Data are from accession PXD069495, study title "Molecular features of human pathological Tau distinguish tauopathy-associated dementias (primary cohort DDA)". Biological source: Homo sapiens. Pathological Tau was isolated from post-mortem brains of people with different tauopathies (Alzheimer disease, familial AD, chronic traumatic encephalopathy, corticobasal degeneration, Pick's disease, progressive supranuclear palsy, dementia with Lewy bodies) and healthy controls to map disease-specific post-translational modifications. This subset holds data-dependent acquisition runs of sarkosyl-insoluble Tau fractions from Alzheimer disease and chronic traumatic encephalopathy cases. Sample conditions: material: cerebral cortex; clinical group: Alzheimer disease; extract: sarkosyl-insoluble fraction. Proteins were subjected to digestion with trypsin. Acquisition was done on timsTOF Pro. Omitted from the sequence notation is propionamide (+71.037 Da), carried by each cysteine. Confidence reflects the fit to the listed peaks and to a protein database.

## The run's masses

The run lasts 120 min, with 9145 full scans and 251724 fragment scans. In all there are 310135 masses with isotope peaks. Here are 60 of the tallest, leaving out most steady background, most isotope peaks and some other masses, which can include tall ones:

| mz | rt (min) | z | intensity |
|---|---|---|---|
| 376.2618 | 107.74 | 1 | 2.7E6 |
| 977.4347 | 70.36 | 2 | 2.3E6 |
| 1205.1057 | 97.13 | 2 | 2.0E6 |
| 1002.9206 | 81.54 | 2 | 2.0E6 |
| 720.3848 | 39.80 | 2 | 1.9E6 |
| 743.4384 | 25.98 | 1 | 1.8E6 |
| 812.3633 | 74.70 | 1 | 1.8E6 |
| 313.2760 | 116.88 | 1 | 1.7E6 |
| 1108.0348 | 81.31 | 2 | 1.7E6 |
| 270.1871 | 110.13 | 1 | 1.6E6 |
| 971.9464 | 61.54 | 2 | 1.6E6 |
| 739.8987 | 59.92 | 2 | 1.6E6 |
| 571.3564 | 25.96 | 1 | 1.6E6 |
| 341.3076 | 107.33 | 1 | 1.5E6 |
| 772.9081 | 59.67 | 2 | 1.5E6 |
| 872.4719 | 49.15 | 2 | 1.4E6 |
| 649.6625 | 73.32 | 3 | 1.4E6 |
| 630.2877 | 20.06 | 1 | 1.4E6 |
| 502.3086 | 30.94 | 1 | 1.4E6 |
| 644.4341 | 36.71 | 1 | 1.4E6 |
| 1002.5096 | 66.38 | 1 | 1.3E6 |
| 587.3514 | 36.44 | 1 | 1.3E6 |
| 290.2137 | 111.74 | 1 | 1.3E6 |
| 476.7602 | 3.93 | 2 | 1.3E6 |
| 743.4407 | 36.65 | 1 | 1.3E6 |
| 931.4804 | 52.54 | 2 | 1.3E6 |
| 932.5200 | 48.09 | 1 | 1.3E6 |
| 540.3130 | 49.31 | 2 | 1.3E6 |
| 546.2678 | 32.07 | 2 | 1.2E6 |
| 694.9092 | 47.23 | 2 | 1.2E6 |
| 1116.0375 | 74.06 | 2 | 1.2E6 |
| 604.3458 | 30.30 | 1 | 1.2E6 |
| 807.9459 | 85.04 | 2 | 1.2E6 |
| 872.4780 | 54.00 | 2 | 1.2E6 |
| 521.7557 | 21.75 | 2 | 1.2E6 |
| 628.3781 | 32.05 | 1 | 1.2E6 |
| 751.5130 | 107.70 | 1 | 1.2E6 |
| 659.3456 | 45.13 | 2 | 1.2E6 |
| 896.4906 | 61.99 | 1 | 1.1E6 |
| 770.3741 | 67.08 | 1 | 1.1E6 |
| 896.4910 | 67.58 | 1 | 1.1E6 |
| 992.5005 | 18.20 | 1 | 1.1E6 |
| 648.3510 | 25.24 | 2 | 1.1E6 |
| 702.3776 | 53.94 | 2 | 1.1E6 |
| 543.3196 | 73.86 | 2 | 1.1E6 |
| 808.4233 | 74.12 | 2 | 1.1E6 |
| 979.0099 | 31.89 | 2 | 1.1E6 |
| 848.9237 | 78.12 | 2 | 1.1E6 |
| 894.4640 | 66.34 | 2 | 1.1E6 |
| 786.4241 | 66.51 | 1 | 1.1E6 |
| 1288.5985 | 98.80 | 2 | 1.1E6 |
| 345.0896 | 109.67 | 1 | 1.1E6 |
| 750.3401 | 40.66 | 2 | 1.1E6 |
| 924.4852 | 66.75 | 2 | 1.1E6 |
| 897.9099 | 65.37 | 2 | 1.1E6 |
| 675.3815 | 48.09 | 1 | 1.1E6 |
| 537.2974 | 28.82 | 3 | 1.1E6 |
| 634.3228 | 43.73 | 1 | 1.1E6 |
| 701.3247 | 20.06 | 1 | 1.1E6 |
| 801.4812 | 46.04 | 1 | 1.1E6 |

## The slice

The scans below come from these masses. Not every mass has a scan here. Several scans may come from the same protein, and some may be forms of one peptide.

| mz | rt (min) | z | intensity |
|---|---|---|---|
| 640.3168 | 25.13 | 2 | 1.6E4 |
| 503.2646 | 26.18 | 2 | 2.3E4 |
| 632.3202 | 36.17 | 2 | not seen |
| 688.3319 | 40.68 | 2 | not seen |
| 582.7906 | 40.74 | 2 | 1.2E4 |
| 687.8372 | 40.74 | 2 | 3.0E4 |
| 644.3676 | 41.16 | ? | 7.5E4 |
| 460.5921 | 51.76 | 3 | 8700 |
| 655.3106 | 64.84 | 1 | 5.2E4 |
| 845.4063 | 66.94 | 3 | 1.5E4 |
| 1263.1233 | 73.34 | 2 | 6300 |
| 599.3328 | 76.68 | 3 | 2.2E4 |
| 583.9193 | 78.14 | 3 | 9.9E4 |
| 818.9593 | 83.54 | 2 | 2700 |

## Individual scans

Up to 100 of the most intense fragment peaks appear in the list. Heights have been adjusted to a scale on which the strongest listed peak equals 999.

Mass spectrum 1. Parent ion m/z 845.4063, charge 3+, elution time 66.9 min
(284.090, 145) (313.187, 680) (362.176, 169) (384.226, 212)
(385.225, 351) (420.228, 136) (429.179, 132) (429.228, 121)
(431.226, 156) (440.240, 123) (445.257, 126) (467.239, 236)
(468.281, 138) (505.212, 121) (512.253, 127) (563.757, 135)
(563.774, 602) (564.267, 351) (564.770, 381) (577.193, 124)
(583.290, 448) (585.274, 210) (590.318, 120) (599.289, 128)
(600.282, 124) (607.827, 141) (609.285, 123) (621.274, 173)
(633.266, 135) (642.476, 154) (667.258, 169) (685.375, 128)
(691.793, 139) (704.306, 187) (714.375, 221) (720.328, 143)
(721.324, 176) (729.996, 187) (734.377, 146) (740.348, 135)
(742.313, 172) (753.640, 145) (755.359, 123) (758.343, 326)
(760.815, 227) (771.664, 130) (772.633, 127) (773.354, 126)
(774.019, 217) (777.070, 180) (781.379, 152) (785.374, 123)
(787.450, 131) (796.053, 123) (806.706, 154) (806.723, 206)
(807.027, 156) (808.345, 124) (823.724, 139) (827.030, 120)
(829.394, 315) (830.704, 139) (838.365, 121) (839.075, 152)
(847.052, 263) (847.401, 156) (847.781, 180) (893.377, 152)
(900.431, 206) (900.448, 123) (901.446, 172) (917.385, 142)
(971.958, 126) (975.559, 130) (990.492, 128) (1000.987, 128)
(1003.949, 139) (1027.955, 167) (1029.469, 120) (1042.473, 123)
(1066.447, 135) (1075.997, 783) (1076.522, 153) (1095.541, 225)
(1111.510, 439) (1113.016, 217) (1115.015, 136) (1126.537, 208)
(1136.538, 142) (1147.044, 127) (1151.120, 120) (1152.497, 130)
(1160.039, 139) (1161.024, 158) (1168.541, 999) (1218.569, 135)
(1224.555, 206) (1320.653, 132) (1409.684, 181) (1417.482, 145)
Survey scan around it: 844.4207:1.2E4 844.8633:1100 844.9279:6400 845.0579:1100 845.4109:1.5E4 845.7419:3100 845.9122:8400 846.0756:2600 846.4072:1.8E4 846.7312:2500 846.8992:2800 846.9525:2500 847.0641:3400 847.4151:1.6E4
Peaks accounted for:
420.23	y3 +VCK
583.29	y4 +Y
829.39	y6 +VM[+15.9949]
900.43	y7 +A
1029.47	y8 +E
1126.54	y9 +P
563.77	y9^2
621.27	y10^2 +D
1076.00	y18^2
1111.51	y19^2 +A
1168.54	y20^2 +N
313.19	b3 +VVN
384.23	b4 +A
1136.54	y20-CH4SO^2
1160.04	y20-NH3^2
431.23	b8-NH3^2
Ranking:
#1 VVNAPIFHVNSDDPEAVM[+15.9949]YVCK, 0.90
Protein: 2-oxoglutarate dehydrogenase complex component E1 (OGDH, Q02218)

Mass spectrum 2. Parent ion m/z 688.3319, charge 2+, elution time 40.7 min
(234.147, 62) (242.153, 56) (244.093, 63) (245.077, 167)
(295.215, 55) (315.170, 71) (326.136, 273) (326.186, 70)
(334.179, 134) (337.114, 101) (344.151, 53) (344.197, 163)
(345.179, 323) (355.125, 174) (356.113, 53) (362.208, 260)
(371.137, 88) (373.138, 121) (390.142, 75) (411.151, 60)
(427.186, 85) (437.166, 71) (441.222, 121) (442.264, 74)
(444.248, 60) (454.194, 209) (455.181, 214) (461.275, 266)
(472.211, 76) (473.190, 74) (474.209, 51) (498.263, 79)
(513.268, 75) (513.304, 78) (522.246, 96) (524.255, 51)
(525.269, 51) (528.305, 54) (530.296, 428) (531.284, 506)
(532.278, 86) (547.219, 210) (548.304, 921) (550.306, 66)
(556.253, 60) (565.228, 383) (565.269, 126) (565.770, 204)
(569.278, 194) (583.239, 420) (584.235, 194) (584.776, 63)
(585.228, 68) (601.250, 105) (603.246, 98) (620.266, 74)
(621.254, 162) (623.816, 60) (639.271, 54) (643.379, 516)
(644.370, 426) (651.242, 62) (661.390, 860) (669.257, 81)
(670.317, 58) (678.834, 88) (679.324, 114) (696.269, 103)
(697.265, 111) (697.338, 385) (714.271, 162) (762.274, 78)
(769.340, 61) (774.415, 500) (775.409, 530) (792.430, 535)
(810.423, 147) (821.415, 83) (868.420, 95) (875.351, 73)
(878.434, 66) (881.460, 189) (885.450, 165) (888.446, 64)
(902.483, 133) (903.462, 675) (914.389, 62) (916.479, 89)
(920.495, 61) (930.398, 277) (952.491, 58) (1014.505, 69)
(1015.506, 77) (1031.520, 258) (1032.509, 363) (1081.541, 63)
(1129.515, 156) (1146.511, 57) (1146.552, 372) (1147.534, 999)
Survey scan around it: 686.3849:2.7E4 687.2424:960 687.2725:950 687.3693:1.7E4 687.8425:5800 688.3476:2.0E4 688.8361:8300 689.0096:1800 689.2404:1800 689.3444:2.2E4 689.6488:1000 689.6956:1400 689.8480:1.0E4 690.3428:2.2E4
Peaks accounted for: no ion series assigned
Ranking: unidentified

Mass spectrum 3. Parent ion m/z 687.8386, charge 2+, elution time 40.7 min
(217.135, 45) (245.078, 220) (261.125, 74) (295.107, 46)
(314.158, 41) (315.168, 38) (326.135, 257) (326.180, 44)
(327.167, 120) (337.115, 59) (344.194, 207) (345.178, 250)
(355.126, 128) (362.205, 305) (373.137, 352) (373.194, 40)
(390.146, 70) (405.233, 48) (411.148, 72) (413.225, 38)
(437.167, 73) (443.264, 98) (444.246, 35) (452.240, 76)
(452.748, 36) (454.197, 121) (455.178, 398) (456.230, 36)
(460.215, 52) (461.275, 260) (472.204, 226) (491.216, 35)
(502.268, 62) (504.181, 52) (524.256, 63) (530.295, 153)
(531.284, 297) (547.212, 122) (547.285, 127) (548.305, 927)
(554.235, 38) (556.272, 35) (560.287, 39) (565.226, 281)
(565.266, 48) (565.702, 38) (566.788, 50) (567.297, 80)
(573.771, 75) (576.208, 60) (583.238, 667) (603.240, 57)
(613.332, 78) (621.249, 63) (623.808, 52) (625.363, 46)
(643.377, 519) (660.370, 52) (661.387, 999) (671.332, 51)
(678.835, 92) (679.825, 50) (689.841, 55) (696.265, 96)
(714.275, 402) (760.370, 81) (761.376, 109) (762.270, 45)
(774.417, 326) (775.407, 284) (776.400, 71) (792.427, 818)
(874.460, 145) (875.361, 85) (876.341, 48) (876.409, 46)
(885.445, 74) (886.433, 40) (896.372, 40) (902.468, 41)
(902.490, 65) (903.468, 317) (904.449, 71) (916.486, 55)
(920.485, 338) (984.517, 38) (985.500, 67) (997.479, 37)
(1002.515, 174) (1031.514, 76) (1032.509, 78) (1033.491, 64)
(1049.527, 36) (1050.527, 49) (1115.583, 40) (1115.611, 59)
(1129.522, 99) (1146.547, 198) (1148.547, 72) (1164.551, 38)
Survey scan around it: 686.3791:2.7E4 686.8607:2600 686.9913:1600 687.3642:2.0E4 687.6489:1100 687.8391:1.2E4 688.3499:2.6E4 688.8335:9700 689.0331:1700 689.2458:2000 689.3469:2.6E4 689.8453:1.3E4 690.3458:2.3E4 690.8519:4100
Peaks accounted for:
362.21	y3 +QSK
461.28	y4 +V
548.31	y5 +S
661.39	y6 +L
792.43	y7 +M
920.49	y8 +Q
1049.53	y9 +E
1164.55	y10 +D
326.14	b3 +[-18.0106]-EVD
455.18	b4 +E
583.24	b5 +Q
714.28	b6 +M
344.19	y3-H2O
345.18	y3-NH3
443.26	y4-H2O
444.25	y4-NH3
530.30	y5-H2O
531.28	y5-NH3
643.38	y6-H2O
774.42	y7-H2O
775.41	y7-NH3
902.47	y8-H2O
903.47	y8-NH3
452.24	y8-NH3^2
1031.51	y9-H2O
1032.51	y9-NH3
1146.55	y10-H2O
573.77	y10-H2O^2
623.81	y11-NH3^2
437.17	b4-H2O
565.23	b5-H2O
696.27	b6-H2O
896.37	b8-H2O
678.84	parent-H2O^2
245.08	DE internal
315.17	SVQ internal
355.13	DEQ-H2O internal
373.14	DEQ internal
472.20	VDEQ internal
Ranking:
#1 [-18.0106]-EVDEQMLSVQSK, 0.75
#2 another sequence or form, 0.25
Protein: Tubulin beta-4A chain (TUBB4A, P04350), if the peptide is right

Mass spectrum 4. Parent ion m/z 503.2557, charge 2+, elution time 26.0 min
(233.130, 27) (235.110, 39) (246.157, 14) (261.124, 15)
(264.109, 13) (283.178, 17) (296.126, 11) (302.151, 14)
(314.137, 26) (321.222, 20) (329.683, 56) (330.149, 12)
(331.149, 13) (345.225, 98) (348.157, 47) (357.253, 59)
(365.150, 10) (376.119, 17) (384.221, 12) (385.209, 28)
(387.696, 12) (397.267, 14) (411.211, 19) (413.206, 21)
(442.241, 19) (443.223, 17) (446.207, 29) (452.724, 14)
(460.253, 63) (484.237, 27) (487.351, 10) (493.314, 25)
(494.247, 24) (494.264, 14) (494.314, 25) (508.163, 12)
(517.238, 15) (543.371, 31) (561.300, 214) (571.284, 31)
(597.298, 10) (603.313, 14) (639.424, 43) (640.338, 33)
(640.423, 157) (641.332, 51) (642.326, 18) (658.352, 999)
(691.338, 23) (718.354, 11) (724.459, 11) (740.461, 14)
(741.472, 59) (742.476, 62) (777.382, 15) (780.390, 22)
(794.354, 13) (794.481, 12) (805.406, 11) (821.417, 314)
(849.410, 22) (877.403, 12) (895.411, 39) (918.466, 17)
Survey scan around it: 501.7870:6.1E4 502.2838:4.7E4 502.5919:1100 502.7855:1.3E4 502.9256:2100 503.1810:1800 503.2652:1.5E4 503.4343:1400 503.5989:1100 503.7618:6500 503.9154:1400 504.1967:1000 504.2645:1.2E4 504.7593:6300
Peaks accounted for:
246.16	y2 +AR
345.23	y3 +V
460.25	y4 +D
561.30	y5 +T
658.35	y6 +P
329.68	y6^2
821.42	y7 +Y
411.21	y7^2
918.47	y8 +P
348.16	b3 +SPY
442.24	y4-H2O
443.22	y4-NH3
640.34	y6-H2O
641.33	y6-NH3
330.15	b3-H2O
494.25	parent-H2O^2
233.13	PY-CO internal
261.12	PY internal
296.13	PTD-H2O internal
314.14	PTD internal
413.21	PTDV internal
Ranking:
#1 SPYPTDVAR, 0.99
Protein: 2-oxoglutarate dehydrogenase complex component E1 (OGDH, Q02218) (or a close relative)

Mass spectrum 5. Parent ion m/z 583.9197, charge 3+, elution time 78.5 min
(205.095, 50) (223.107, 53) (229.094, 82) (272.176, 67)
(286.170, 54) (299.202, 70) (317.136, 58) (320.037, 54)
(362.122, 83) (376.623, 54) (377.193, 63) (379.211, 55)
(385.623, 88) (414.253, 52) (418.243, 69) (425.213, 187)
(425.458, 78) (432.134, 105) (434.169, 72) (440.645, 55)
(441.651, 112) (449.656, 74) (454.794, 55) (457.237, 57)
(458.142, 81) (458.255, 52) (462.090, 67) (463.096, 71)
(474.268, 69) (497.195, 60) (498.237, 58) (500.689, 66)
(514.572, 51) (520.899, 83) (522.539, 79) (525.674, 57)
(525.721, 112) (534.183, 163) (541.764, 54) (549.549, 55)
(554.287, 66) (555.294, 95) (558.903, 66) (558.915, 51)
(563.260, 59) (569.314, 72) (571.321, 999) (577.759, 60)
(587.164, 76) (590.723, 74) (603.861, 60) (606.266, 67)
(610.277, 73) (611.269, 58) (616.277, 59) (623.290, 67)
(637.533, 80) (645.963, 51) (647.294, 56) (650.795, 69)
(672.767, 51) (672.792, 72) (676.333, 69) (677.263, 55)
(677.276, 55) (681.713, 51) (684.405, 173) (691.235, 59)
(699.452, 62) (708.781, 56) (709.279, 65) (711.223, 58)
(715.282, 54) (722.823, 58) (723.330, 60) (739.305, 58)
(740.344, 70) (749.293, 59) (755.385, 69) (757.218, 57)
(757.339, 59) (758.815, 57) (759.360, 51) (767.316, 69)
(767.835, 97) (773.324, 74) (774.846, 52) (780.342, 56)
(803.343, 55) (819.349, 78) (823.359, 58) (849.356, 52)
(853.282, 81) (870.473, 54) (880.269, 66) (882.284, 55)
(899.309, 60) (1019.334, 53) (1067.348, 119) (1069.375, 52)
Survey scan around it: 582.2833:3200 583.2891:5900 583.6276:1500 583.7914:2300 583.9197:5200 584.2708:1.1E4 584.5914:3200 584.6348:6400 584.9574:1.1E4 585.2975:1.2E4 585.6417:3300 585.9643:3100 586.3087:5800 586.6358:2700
Peaks accounted for:
474.27	y4
571.32	y5 +P
684.41	y6 +I
774.85	y12^2
880.27	b7
457.24	y4-NH3
434.17	b4-H2O
425.21	PNNV internal
Ranking:
#1 NSSYFVEWIPNNVK and an iron(III) ion in place of three protons (+52.911 Da), position not fixed by the fragments, 0.40
#2 another sequence or form, 0.60
Protein: Tubulin beta-4A chain (TUBB4A, P04350) (or a close relative), if the peptide is right

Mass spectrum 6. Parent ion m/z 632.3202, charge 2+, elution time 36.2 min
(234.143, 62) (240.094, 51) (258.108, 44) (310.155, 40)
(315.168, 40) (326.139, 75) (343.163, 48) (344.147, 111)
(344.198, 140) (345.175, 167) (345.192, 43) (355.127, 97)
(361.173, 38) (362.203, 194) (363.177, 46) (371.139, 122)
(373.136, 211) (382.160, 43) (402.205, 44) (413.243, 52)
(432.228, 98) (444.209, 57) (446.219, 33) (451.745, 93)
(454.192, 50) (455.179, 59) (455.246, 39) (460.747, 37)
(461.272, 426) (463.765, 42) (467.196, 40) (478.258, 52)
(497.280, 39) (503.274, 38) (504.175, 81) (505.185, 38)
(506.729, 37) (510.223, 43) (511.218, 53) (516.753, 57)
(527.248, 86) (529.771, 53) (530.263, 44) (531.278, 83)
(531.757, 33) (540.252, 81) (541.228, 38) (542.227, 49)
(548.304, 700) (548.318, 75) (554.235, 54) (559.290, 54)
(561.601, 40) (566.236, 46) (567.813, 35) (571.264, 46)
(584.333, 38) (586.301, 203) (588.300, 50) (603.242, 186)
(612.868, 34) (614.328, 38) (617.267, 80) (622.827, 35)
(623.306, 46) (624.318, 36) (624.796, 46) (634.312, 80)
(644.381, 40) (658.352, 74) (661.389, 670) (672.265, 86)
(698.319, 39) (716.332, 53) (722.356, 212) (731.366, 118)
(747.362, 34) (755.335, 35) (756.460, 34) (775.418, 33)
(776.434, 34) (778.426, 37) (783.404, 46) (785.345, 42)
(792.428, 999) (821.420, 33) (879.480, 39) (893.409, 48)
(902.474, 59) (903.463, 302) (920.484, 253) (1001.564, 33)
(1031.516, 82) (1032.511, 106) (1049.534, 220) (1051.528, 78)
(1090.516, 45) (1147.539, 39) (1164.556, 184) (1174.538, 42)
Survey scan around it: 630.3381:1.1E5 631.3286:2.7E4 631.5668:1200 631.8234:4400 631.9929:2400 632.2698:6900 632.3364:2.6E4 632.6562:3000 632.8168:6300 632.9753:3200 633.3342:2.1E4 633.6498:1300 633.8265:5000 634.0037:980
Peaks accounted for:
234.14	y2 +SK
362.20	y3 +Q
461.27	y4 +V
548.30	y5 +S
661.39	y6 +L
792.43	y7 +M
920.48	y8 +Q
460.75	y8^2
1049.53	y9 +E
1164.56	y10 +D
344.15	b3 +VDE
603.24	b5 +QM
716.33	b6 +L
345.18	y3-NH3
531.28	y5-NH3
902.47	y8-H2O
903.46	y8-NH3
451.75	y8-H2O^2
1031.52	y9-H2O
1032.51	y9-NH3
516.75	y9-NH3^2
1147.54	y10-NH3
454.19	b4-H2O
455.18	b4-NH3
698.32	b6-H2O
785.35	b7-H2O
623.31	parent-H2O^2
258.11	EQ internal
315.17	SVQ internal
355.13	DEQ-H2O internal
373.14	DEQ internal
504.18	DEQM internal
Ranking:
#1 VDEQMLSVQSK, 0.99
Protein: Tubulin beta-4A chain (TUBB4A, P04350)

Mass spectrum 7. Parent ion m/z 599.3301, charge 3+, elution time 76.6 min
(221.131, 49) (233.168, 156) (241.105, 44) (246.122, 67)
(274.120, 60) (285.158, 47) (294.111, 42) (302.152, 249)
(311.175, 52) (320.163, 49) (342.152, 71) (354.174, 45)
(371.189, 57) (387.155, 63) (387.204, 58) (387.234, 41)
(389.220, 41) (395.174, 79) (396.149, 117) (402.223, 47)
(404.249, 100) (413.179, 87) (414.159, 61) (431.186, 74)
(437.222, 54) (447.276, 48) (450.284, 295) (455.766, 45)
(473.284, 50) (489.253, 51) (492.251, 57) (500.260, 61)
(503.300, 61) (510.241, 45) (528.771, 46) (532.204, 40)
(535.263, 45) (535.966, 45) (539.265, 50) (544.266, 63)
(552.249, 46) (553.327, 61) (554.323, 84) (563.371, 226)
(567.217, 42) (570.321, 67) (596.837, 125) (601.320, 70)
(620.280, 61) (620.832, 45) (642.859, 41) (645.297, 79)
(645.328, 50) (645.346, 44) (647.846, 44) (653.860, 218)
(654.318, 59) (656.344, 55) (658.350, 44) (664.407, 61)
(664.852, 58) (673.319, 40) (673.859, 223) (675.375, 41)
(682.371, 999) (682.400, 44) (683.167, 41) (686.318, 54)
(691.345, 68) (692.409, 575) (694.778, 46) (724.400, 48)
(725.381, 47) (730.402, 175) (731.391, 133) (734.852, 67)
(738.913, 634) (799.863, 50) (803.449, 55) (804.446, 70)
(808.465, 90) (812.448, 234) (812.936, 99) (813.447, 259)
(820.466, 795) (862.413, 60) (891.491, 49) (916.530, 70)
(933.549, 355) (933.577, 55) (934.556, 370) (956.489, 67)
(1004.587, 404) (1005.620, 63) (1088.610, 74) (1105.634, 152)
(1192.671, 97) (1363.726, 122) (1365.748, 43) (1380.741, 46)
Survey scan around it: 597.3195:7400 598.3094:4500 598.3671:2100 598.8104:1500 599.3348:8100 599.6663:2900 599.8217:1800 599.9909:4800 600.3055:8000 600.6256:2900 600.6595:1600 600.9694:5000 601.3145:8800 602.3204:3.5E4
Peaks accounted for:
450.28	y3 +FKR
563.37	y4 +L
692.41	y5 +E
820.47	y6 +Q
933.55	y7 +I
1004.59	y8 +A
1105.63	y9 +T
553.33	y9^2
1192.67	y10 +S
596.84	y10^2
653.86	y11^2 +N
1363.73	y12 +G
682.37	y12^2
738.91	y13^2 +I
812.45	y14^2 +F
320.16	b3 +ATF
691.35	b7
675.38	y5-NH3
803.45	y6-NH3
402.22	y6-NH3^2
916.53	y7-NH3
1088.61	y9-NH3
645.35	y11-NH3^2
673.86	y12-NH3^2
730.40	y13-NH3^2
302.15	b3-H2O
673.32	b7-H2O
285.16	IGN internal
934.56	y7 isotope
Ranking:
#1 ATFIGNSTAIQELFKR, 0.99
Protein: Tubulin beta-4A chain (TUBB4A, P04350) (or a close relative)

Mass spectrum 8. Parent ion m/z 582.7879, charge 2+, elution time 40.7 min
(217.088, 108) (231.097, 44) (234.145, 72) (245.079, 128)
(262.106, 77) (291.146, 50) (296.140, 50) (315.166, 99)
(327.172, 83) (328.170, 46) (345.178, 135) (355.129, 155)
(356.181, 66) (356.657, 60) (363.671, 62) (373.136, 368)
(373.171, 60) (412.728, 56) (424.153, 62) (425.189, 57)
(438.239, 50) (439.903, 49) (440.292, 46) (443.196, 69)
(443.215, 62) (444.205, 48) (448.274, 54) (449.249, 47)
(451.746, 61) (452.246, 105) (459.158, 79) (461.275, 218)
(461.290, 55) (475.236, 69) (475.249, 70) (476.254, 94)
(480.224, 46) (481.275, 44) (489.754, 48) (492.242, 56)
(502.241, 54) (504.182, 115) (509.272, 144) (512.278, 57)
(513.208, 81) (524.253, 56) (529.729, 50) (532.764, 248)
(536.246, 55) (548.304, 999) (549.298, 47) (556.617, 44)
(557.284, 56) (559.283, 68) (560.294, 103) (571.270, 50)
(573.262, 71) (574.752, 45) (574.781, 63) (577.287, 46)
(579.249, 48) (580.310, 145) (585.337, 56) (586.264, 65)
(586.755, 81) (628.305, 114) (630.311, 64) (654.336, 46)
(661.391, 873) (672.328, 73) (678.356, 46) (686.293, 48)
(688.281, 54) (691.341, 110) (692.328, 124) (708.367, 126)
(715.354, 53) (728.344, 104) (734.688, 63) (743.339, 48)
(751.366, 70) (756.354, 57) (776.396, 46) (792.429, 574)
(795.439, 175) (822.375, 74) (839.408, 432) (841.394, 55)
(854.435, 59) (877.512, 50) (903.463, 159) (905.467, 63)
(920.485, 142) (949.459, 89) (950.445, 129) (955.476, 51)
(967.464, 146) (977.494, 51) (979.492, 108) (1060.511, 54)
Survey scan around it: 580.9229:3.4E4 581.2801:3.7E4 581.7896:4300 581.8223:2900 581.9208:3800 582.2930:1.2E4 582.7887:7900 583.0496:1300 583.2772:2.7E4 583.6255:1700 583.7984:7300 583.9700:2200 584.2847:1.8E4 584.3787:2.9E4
Against scan 6, the neutral mass is about 99.06 Da lighter. Shared peaks include scan 6's y2, y4, y5, y6, y7 and y8. Shifted by that mass: that scan's b3 to 245.08 (b2 here), b5 to 504.18 (b4 here).
Peaks accounted for:
234.15	y2 +SK
461.28	y4 +VQ
548.30	y5 +S
661.39	y6 +L
792.43	y7 +M
920.49	y8 +Q
245.08	b2 +DE
373.14	b3 +Q
504.18	b4 +M
345.18	y3-NH3
903.46	y8-NH3
451.75	y8-H2O^2
355.13	b3-H2O
686.29	b6-H2O
315.17	SVQ internal
Ranking:
#1 DEQMLSVQSK, 0.99
Protein: Tubulin beta-4A chain (TUBB4A, P04350)

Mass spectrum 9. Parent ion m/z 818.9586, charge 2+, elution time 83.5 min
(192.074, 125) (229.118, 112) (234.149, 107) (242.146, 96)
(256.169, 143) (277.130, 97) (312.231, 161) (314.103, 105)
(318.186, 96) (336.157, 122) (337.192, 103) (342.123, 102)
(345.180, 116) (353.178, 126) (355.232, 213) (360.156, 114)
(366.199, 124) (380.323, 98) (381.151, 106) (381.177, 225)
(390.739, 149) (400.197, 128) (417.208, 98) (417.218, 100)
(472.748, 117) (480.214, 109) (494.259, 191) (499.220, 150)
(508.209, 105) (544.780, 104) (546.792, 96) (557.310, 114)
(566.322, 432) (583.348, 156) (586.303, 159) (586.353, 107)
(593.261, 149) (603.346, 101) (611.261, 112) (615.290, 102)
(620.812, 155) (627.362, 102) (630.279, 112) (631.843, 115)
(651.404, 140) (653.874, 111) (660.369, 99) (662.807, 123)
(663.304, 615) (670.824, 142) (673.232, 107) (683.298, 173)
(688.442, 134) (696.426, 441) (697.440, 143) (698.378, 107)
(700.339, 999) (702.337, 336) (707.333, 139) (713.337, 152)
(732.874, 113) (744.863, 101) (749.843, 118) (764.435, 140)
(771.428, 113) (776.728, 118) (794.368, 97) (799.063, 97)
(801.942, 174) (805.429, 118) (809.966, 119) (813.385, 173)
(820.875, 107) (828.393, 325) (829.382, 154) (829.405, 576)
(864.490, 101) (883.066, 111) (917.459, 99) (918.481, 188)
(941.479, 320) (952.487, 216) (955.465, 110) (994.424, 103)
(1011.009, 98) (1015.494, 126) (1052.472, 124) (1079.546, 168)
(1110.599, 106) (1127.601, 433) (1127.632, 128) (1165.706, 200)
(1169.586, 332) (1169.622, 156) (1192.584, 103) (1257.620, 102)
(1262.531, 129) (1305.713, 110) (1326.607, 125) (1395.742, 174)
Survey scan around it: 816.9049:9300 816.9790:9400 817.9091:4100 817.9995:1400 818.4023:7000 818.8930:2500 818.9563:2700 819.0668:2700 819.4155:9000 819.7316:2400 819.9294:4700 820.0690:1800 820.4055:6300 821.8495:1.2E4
Peaks accounted for:
700.34	y6
828.39	y7 +Q
941.48	y8 +L
1169.59	y10 +DI
1395.74	y12 +LL
698.38	y12^2
242.15	b2 +QL
355.23	b3 +L
583.35	b5 +LD
696.43	b6 +I
683.30	y6-NH3
566.32	b5-NH3
Ranking:
#1 QLLLDILQPQQN[+0.9840]GR, 0.75
#2 QLLLDILQPQQ[+0.9840]NGR, 0.15
#3 QLLLDILQPQ[+0.9840]QNGR, 0.10
The fragments leave the site open.
Protein: Phosphorylase b kinase regulatory subunit beta (PHKB, Q93100)

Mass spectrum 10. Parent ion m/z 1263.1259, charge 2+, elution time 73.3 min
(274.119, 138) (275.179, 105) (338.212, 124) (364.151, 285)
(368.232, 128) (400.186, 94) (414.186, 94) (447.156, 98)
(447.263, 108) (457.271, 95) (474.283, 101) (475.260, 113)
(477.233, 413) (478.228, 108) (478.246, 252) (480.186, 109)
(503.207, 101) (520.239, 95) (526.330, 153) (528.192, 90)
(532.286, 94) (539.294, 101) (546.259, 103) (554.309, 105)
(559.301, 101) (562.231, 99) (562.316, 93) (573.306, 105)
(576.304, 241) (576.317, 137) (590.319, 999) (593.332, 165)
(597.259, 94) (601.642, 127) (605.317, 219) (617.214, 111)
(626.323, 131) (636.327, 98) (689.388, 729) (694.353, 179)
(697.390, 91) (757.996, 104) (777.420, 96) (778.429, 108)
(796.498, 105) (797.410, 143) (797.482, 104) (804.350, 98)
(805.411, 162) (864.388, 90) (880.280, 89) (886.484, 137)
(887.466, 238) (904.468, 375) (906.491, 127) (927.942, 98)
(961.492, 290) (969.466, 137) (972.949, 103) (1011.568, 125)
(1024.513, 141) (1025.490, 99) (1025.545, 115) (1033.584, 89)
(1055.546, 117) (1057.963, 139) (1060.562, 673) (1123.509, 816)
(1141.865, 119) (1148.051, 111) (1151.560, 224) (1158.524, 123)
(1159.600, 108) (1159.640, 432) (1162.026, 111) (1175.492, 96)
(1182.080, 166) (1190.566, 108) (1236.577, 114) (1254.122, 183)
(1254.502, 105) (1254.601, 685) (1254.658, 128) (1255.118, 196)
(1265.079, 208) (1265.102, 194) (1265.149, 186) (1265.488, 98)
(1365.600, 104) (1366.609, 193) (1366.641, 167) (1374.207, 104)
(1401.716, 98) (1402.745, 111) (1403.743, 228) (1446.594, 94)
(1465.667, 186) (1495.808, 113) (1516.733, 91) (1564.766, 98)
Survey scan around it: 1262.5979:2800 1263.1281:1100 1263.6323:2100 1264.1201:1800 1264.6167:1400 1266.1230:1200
Peaks accounted for:
605.32	y5
1123.51	y9
1366.61	y11 +N[+0.9840]Q
1465.67	y12 +V
1564.77	y13 +V
364.15	b3 +YAE
477.23	b4 +L
590.32	b5 +L
689.39	b6 +V
904.47	b8 +SQ
961.49	b9 +G
1060.56	b10 +V
1159.64	b11 +V
1402.75	b13 +N[+0.9840]Q
886.48	b8-H2O
887.47	b8-NH3
1254.12	parent-H2O^2
1254.60	parent-NH3^2
Ranking:
#1 YAELLVSQGVVN[+0.9840]QPEYEEEISK, 0.35
#2 YAELLVSQGVVNQ[+0.9840]PEYEEEISK, 0.25
#3 another sequence or form, 0.40
The fragments leave the site open.
Protein: 2-oxoglutarate dehydrogenase complex component E1 (OGDH, Q02218), if the peptide is right

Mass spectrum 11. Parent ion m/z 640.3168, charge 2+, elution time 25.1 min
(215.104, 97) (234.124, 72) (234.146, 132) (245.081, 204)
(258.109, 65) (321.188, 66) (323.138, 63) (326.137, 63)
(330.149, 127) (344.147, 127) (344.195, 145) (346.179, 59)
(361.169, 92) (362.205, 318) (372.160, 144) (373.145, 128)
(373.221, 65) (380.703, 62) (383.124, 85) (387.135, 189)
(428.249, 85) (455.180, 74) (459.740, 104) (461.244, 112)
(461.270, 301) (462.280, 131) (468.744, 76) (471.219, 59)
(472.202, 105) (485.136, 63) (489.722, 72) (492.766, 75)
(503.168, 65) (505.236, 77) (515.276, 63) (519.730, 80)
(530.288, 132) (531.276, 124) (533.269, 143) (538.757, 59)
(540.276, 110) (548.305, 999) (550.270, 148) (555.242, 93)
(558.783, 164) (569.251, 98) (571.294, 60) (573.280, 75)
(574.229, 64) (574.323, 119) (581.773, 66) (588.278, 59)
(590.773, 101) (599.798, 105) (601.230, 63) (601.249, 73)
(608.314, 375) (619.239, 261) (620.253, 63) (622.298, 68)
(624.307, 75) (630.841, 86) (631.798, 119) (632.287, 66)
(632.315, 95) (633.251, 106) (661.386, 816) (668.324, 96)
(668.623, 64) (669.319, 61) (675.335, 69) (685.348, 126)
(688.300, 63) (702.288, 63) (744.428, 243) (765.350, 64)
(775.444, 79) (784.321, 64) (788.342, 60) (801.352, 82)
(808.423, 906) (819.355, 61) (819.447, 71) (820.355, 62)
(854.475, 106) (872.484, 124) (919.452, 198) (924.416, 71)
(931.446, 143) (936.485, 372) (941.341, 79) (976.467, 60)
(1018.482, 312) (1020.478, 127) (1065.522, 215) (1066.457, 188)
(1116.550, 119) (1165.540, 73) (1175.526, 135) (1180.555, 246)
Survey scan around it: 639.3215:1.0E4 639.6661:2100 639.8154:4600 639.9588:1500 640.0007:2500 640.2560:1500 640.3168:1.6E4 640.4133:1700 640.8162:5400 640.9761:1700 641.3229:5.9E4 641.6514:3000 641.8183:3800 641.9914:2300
Relative to scan 6, the neutral mass is about 15.99 Da heavier. Recurring here: scan 6's b3, y2, y3, y4, y5 and y6. Moved by the same mass, divided by the ion's charge: that scan's b5 to 619.24, y7 to 808.42, y8 to 936.49, y8^2 to 468.74, y9 to 1065.52.
Peaks accounted for:
234.15	y2 +SK
362.21	y3 +Q
461.27	y4 +V
548.31	y5 +S
661.39	y6 +L
808.42	y7 +M[+15.9949]
936.49	y8 +Q
468.74	y8^2
1065.52	y9 +E
533.27	y9^2
1180.56	y10 +D
590.77	y10^2
215.10	b2 +VD
344.15	b3 +E
472.20	b4 +Q
619.24	b5 +M[+15.9949]
819.36	b7 +LS
344.20	y3-H2O
530.29	y5-H2O
531.28	y5-NH3
744.43	y7-CH4SO
872.48	y8-CH4SO
919.45	y8-NH3
459.74	y8-H2O^2
1116.55	y10-CH4SO
558.78	y10-CH4SO^2
581.77	y10-H2O^2
326.14	b3-H2O
455.18	b4-NH3
555.24	b5-CH4SO
601.23	b5-H2O
668.32	b6-CH4SO
801.35	b7-H2O
608.31	parent-CH4SO^2
631.80	parent-NH3^2
258.11	EQ internal
428.25	LSVQ internal
820.36	b7 isotope
Ranking:
#1 VDEQM[+15.9949]LSVQSK, 0.99
Protein: Tubulin beta-4A chain (TUBB4A, P04350)

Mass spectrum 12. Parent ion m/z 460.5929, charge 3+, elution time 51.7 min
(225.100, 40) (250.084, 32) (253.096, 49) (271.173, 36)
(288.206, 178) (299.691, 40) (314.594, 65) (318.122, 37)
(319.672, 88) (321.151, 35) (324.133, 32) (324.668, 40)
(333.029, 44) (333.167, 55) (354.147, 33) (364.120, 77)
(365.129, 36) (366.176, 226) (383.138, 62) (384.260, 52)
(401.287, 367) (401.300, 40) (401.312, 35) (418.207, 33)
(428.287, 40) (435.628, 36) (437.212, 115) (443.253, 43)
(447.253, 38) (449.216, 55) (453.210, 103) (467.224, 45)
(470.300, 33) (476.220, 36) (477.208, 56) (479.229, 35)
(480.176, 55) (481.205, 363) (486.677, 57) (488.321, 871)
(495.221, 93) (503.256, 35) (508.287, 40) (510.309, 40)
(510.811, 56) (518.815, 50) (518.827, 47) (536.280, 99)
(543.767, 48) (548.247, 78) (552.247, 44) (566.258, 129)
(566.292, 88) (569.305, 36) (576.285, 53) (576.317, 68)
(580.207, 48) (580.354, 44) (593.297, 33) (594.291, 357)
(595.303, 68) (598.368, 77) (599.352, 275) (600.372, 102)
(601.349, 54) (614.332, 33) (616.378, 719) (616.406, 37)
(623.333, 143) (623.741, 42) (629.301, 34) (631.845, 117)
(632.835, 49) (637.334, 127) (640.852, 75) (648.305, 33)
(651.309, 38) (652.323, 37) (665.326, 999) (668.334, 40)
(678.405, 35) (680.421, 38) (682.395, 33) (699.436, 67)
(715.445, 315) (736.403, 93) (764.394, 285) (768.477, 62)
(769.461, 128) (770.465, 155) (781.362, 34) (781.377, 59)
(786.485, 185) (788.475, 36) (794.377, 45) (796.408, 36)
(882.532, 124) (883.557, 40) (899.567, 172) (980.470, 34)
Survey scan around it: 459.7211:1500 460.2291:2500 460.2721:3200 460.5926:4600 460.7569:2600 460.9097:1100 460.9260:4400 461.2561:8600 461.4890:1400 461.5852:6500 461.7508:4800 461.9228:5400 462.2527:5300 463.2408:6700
Peaks accounted for:
288.21	y2 +IR
401.29	y3 +L
488.32	y4 +S
616.38	y5 +Q
715.45	y6 +V
786.49	y7 +A
899.57	y8 +L
518.82	y9^2 +H
640.85	y11^2 +ED
481.21	b4
594.29	b5 +L
665.33	b6 +A
333.17	b6^2
764.39	b7 +V
384.26	y3-NH3
598.37	y5-H2O
599.35	y5-NH3
299.69	y5-H2O^2
768.48	y7-H2O
769.46	y7-NH3
510.31	y9-NH3^2
631.85	y11-H2O^2
453.21	a4
566.29	a5
637.33	a6
736.40	a7
366.18	DHL internal
437.21	DHLA internal
495.22	EDHL internal
Ranking:
#1 VEDHLAVQSLIR, 0.99
Protein: 2-oxoglutarate dehydrogenase complex component E1 (OGDH, Q02218) (or a close relative)

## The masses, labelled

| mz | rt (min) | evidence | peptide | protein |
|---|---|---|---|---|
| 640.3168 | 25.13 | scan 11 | VDEQM[+15.9949]LSVQSK | TUBB4A |
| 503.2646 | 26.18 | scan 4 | SPYPTDVAR | OGDH (or a close relative) |
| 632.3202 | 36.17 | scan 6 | VDEQMLSVQSK | TUBB4A |
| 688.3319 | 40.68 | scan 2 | unknown | - |
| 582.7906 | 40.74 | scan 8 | DEQMLSVQSK | TUBB4A |
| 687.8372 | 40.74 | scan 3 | [-18.0106]-EVDEQMLSVQSK (uncertain) | TUBB4A, if the peptide is right |
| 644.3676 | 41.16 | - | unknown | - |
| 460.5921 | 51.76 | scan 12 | VEDHLAVQSLIR | OGDH (or a close relative) |
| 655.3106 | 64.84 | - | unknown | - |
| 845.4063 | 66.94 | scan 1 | VVNAPIFHVNSDDPEAVM[+15.9949]YVCK | OGDH |
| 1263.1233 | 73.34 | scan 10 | YAELLVSQGVVN[+0.9840]QPEYEEEISK (only a guess) | OGDH, if the peptide is right |
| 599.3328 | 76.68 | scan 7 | ATFIGNSTAIQELFKR | TUBB4A (or a close relative) |
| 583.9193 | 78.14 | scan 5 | NSSYFVEWIPNNVK with an iron(III) ion in place of three protons (+52.911 Da); the site is not settled (only a guess) | TUBB4A (or a close relative), if the peptide is right |
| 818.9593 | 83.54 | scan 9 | QLLLDILQPQQN[+0.9840]GR (site uncertain) | PHKB |

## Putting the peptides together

- Scans 1, 4 and 12: 3 peptides of 2-oxoglutarate dehydrogenase complex component E1 (OGDH, Q02218). These scans cover residues 124-135 and 458-488 of its 1023 residues. 2 of the peptides could also come from a close relative. Scan 10 may belong here too.
- Scans 6, 7, 8 and 11: 3 peptides of Tubulin beta-4A chain (TUBB4A, P04350). These scans cover residues 326-336 and 365-380 of its 444 residues. 1 of the peptides could also come from a close relative. Scans 3 and 5 may belong here too.